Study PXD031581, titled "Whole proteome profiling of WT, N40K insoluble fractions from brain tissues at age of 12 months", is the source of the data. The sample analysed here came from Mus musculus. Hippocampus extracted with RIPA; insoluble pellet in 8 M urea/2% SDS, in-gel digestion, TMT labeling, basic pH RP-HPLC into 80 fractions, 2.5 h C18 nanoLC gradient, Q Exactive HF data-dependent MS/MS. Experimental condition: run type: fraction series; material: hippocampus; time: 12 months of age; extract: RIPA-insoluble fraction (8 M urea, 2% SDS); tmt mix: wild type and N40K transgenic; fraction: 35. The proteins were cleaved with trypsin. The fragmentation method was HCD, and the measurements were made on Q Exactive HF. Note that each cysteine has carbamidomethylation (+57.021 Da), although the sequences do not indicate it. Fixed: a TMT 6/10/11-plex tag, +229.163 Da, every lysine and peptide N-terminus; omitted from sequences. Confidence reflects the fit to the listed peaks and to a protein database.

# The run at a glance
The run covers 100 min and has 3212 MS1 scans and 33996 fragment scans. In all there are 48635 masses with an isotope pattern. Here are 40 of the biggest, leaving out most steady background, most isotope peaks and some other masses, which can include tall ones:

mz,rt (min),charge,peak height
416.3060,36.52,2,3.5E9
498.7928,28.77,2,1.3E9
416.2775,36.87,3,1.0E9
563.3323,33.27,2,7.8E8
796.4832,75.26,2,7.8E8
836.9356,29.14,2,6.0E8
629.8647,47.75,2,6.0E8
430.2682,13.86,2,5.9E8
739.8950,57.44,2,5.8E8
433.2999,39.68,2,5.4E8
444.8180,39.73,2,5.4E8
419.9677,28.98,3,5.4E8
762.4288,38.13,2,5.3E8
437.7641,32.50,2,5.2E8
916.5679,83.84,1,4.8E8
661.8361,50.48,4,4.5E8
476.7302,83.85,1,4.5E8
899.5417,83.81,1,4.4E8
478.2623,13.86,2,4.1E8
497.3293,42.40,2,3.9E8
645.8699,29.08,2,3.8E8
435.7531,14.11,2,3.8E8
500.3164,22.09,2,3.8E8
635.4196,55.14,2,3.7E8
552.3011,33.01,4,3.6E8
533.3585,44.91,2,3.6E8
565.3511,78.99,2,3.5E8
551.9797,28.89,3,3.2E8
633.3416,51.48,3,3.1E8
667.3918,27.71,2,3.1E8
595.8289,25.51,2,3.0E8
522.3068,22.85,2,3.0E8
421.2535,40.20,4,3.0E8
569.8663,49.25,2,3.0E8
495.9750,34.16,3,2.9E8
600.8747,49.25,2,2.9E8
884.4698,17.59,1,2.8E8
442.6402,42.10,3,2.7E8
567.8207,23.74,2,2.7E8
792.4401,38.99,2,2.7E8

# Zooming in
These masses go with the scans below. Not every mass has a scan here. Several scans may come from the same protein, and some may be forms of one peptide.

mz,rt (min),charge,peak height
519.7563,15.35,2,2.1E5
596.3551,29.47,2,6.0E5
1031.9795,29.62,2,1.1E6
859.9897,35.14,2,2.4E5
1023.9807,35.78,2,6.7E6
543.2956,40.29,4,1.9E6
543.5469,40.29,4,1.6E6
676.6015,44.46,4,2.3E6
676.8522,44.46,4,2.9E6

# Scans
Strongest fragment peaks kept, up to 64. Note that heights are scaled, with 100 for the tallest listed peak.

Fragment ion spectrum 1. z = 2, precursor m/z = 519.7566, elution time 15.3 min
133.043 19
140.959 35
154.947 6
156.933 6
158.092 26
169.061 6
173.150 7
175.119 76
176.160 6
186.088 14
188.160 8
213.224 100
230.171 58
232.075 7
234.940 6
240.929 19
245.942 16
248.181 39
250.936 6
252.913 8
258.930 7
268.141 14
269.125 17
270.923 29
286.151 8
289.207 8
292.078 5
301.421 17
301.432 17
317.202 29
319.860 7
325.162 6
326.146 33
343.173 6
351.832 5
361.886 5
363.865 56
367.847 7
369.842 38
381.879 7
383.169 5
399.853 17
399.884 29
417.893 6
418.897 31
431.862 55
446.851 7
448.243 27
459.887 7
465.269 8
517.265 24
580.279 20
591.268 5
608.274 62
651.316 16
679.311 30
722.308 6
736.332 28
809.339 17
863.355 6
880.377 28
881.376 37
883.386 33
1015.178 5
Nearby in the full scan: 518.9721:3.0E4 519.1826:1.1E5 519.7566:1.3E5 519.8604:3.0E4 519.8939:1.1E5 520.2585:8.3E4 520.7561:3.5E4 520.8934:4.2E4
Top hit: SMCAGQR
Estimated probability: 99%
From: Mitotic-spindle organizing protein 2 (Mzt2, Q9CQ25)
Ions assigned: y1+ at 175.119 | y5+ at 591.268 | y6+ at 722.308 | b1+ at 317.202 | b2+ at 448.243 | b3+ at 608.274 | b4+ at 679.311 | b5+ at 736.332 | y1-NH3+ at 158.092 | y2-NH3+ at 286.151 | y3-NH3+ at 343.173 | a1+ at 289.207 | a3+ at 580.279 | a4+ at 651.316 | immonium C(cam) at 133.043 | intact tag at 230.171

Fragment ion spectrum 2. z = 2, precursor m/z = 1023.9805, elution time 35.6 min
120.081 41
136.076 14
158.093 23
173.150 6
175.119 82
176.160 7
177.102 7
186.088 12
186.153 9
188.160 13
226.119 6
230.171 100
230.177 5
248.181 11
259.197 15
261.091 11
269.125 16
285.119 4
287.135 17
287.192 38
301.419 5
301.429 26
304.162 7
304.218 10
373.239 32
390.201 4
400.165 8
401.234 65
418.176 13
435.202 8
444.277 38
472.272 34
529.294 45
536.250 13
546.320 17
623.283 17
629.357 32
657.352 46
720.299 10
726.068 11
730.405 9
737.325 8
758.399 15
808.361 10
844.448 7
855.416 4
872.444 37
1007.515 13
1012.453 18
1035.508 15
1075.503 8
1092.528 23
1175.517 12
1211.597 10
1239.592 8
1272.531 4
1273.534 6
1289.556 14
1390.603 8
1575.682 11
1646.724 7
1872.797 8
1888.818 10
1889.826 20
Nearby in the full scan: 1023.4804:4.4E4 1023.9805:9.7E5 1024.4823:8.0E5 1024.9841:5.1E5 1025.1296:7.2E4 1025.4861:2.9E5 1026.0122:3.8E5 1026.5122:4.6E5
Top hit: GNAGQTNYGFANSTMER
Estimated probability: 99%
From: Fatty acid synthase (Fasn, P19096)
Ions assigned: y1+ at 175.119 | y2+ at 304.162 | y3+ at 435.202 | y4+ at 536.250 | y5+ at 623.283 | y6+ at 737.325 | y7+ at 808.361 | y9+ at 1012.453 | y10+ at 1175.517 | y11+ at 1289.556 | y12+ at 1390.603 | y14+ at 1575.682 | y15+ at 1646.724 | b1+ at 287.192 | b2+ at 401.234 | b3+ at 472.272 | b4+ at 529.294 | b5+ at 657.352 | b6+ at 758.399 | b7+ at 872.444 | b8+ at 1035.508 | b9+ at 1092.528 | b10+ at 1239.592 | y1-NH3+ at 158.093 | y2-NH3+ at 287.135 | y3-NH3+ at 418.176 | y6-NH3+ at 720.299 | y11-NH3+ at 1272.531 | b7-NH3+ at 855.416 | b9-NH3+ at 1075.503 | a1+ at 259.197 | a2+ at 373.239 | a3+ at 444.277 | a5+ at 629.357 | a6+ at 730.405 | a7+ at 844.448 | a8+ at 1007.515 | a10+ at 1211.597 | internal NA at 186.088 | internal ME at 261.091 | immonium F at 120.081 | immonium Y at 136.076 | intact tag at 230.171 | y11-NH3+ isotope at 1273.534

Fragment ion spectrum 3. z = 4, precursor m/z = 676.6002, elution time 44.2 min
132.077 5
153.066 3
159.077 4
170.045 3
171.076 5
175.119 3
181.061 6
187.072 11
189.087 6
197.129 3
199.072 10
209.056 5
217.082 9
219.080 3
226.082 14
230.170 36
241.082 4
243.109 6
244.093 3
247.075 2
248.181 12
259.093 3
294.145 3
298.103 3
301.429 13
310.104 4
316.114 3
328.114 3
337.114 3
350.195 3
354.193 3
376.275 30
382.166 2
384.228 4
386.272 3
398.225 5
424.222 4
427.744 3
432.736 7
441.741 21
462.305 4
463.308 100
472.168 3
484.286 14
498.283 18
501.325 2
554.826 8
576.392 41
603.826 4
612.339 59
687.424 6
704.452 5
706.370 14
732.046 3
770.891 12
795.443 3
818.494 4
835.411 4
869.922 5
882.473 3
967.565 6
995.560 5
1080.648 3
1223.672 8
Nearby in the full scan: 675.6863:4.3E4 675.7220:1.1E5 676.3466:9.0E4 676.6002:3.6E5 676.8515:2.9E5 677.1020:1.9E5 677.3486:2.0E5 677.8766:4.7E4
Top hit: RSHNASIIDMGEESENQLSK
Estimated probability: 99%
From: Calcium-dependent secretion activator 1 (Cadps, Q80TJ1)
Ions assigned: y1+ at 376.275 | y2+ at 463.308 | y3+ at 576.392 | y4+ at 704.452 | y5+ at 818.494 | b1+ at 386.272 | b5+ at 795.443 | b5++ at 398.225 | b6+ at 882.473 | b6++ at 441.741 | b7+ at 995.560 | b7++ at 498.283 | b8++ at 554.826 | b9+ at 1223.672 | b9++ at 612.339 | b11++ at 706.370 | b12++ at 770.891 | b13++ at 835.411 | y4-NH3+ at 687.424 | b4-NH3++ at 354.193 | b6-H2O++ at 432.736 | b9-NH3++ at 603.826 | b14-H2O++ at 869.922 | a7+ at 967.565 | internal AS at 159.077 | internal GE at 187.072 | internal ES-CO at 189.087 | internal ES-H2O at 199.072 | internal ES at 217.082 | internal DM-CO at 219.080 | internal EN-H2O at 226.082 | internal EE-H2O at 241.082 | internal NQ at 243.109 | internal EN at 244.093 | internal DM at 247.075 | internal EE at 259.093 | internal GEE-H2O at 298.103 | internal GEE at 316.114 | intact tag at 230.170

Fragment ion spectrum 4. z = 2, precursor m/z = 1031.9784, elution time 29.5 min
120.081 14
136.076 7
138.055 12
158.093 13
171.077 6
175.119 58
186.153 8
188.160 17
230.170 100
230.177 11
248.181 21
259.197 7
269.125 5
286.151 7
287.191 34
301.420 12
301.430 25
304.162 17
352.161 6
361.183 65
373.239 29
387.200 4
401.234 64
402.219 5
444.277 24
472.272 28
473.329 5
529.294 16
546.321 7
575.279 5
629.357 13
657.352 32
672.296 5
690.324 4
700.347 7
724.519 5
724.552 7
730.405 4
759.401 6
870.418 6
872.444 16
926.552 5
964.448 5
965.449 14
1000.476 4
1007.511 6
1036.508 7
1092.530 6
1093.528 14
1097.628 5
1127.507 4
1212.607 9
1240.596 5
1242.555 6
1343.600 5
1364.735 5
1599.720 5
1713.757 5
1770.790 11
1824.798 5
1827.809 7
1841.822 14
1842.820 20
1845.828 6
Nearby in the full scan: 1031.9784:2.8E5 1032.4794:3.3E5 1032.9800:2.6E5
Relative to scan 2, this peptide measures about 16.00 Da heavier. Recurring here: scan 2's b2+, b3+, b4+, b5+, b7+, b9+, y1+ and y2+.
Top hit: GNAGQTNYGFANSTM[Oxidation]ER
Estimated probability: 99%
From: Fatty acid synthase (Fasn, P19096)
Ions assigned: y1+ at 175.119 | y2+ at 304.162 | b1+ at 287.191 | b2+ at 401.234 | b3+ at 472.272 | b4+ at 529.294 | b5+ at 657.352 | b7+ at 872.444 | b9+ at 1092.530 | y1-NH3+ at 158.093 | y2-H2O+ at 286.151 | y3-CH4SO+ at 387.200 | y5-CH4SO+ at 575.279 | y9-CH4SO+ at 964.448 | y10-CH4SO+ at 1127.507 | a1+ at 259.197 | a2+ at 373.239 | a3+ at 444.277 | a5+ at 629.357 | immonium F at 120.081 | immonium Y at 136.076 | intact tag at 230.170

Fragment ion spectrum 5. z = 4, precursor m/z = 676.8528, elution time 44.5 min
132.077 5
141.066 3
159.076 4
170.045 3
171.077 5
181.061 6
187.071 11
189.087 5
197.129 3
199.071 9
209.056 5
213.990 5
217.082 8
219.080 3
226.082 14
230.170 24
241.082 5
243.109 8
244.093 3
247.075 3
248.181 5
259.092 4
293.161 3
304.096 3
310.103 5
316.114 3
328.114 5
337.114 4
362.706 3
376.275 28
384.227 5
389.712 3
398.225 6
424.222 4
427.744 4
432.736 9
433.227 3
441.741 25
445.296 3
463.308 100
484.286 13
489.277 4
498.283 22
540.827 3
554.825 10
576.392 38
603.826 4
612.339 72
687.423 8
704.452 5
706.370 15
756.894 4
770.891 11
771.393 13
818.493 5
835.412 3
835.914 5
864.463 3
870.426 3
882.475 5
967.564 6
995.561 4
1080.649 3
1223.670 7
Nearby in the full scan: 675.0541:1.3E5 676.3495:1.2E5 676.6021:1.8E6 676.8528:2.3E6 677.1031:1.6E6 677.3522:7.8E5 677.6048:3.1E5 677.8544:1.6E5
Top hit: RSHNASIIDMGEESENQLSK selected as M+1
Estimated probability: 99%
From: Calcium-dependent secretion activator 1 (Cadps, Q80TJ1)
Ions assigned: y1+ at 376.275 | y2+ at 463.308 | y3+ at 576.392 | y4+ at 704.452 | y5+ at 818.493 | b4++ at 362.706 | b5++ at 398.225 | b6+ at 882.475 | b6++ at 441.741 | b7+ at 995.561 | b7++ at 498.283 | b8++ at 554.825 | b9+ at 1223.670 | b9++ at 612.339 | b11++ at 706.370 | b12++ at 770.891 | b13++ at 835.412 | y2-H2O+ at 445.296 | y4-NH3+ at 687.423 | b5-NH3++ at 389.712 | b6-H2O+ at 864.463 | b6-H2O++ at 432.736 | b6-NH3++ at 433.227 | b7-H2O++ at 489.277 | b9-NH3++ at 603.826 | a7+ at 967.564 | internal AS-H2O at 141.066 | internal AS at 159.076 | internal GE at 187.071 | internal ES-CO at 189.087 | internal ES-H2O at 199.071 | internal ES at 217.082 | internal DM-CO at 219.080 | internal EN-H2O at 226.082 | internal EE-H2O at 241.082 | internal NQ at 243.109 | internal EN at 244.093 | internal DM at 247.075 | internal EE at 259.092 | internal DMG at 304.096 | internal GEE at 316.114 | intact tag at 230.170 | b12++ isotope at 771.393 | b13++ isotope at 835.914

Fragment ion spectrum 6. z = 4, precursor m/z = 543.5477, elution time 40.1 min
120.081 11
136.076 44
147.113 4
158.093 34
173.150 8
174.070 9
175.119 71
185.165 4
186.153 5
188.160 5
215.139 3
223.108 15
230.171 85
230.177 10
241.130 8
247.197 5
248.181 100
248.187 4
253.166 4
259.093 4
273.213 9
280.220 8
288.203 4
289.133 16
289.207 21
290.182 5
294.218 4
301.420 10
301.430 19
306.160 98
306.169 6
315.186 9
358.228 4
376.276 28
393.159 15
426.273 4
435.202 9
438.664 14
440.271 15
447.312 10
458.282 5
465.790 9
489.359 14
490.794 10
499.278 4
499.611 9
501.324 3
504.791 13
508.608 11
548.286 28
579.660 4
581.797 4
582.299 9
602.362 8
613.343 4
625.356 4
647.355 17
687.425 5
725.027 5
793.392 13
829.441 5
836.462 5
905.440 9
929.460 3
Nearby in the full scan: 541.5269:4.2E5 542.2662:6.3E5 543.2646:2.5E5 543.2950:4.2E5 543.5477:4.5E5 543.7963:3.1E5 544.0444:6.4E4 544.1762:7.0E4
Top hit: KYEETREEVLEMR selected as M+1
Estimated probability: 99%
From: Transforming acidic coiled-coil-containing protein 1 (Tacc1, Q6Y685)
Ions assigned: y1+ at 175.119 | y2+ at 306.160 | y3+ at 435.202 | y4+ at 548.286 | y5+ at 647.355 | y7+ at 905.440 | y9++ at 581.797 | b1++ at 294.218 | b3++ at 440.271 | b4++ at 504.791 | b8+++ at 508.608 | y1-NH3+ at 158.093 | y2-NH3+ at 289.133 | immonium Y at 136.076 | intact tag at 230.171 | y9++ isotope at 582.299

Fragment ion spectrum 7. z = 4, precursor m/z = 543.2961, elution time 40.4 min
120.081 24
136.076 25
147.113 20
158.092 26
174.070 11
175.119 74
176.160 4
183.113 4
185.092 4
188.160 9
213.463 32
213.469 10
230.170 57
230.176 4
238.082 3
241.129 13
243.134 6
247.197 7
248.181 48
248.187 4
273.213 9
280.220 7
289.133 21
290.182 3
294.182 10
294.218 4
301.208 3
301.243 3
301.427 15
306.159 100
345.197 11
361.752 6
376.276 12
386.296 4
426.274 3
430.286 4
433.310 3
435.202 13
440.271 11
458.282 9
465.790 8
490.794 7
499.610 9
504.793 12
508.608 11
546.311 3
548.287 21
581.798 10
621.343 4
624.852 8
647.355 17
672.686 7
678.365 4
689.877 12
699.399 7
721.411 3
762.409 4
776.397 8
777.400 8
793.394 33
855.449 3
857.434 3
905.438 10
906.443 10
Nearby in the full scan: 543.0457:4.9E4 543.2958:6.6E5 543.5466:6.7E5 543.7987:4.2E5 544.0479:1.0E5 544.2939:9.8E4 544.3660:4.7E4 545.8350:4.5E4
Top hit: KYEETREEVLEMR
Estimated probability: 99%
From: Transforming acidic coiled-coil-containing protein 1 (Tacc1, Q6Y685)
Ions assigned: y1+ at 175.119 | y2+ at 306.159 | y3+ at 435.202 | y4+ at 548.287 | y5+ at 647.355 | y6+ at 776.397 | y7+ at 905.438 | y9++ at 581.798 | b1++ at 294.218 | b3++ at 440.271 | b4++ at 504.793 | b8++ at 762.409 | b8+++ at 508.608 | y1-NH3+ at 158.092 | y2-NH3+ at 289.133 | b5-H2O++ at 546.311 | b6-NH3++ at 624.852 | internal LE at 243.134 | immonium Y at 136.076 | intact tag at 230.170 | y7+ isotope at 906.443

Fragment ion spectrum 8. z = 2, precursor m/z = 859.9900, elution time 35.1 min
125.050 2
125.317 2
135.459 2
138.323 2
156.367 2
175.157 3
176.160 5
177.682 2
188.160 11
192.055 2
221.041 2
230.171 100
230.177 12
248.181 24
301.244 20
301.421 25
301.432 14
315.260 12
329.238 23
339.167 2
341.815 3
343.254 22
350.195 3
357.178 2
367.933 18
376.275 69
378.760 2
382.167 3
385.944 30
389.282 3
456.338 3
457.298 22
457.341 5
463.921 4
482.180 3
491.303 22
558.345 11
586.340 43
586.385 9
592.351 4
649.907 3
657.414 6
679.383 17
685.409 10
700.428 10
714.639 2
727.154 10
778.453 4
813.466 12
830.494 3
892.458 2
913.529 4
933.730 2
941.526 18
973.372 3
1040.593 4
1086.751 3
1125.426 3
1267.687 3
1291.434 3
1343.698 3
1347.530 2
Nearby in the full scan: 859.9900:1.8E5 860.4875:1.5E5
Top hit: VQEVQQVSTN[Deamidated]K
Estimated probability: 99%
From: Fatty acid synthase (Fasn, P19096)
Ions assigned: y1+ at 376.275 | y2+ at 491.303 | y3+ at 592.351 | y4+ at 679.383 | y5+ at 778.453 | b1+ at 329.238 | b2+ at 457.298 | b3+ at 586.340 | b4+ at 685.409 | b5+ at 813.466 | b6+ at 941.526 | b7+ at 1040.593 | b10+ at 1343.698 | a1+ at 301.244 | a3+ at 558.345 | a4+ at 657.414 | a6+ at 913.529 | internal QEV-H2O at 339.167 | internal QEV at 357.178 | intact tag at 230.171

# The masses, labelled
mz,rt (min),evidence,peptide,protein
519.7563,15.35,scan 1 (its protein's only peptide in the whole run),SMCAGQR,Mzt2 (rests on one peptide)
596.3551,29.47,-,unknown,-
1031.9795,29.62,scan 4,GNAGQTNYGFANSTM[Oxidation]ER,Fasn
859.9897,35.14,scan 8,VQEVQQVSTN[Deamidated]K,Fasn
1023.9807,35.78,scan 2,GNAGQTNYGFANSTMER,Fasn
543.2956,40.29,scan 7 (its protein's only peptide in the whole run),KYEETREEVLEMR,Tacc1 (rests on one peptide)
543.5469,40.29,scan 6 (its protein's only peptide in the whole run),KYEETREEVLEMR selected as M+1,Tacc1 (rests on one peptide)
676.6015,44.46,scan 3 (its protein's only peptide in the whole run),RSHNASIIDMGEESENQLSK,Cadps (rests on one peptide)
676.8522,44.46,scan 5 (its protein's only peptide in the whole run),RSHNASIIDMGEESENQLSK selected as M+1,Cadps (rests on one peptide)

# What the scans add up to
- Scans 2, 4 and 8: 2 peptides of Fatty acid synthase (Fasn, P19096). These scans cover residues 479-489 and 2020-2036 of its 2504 residues.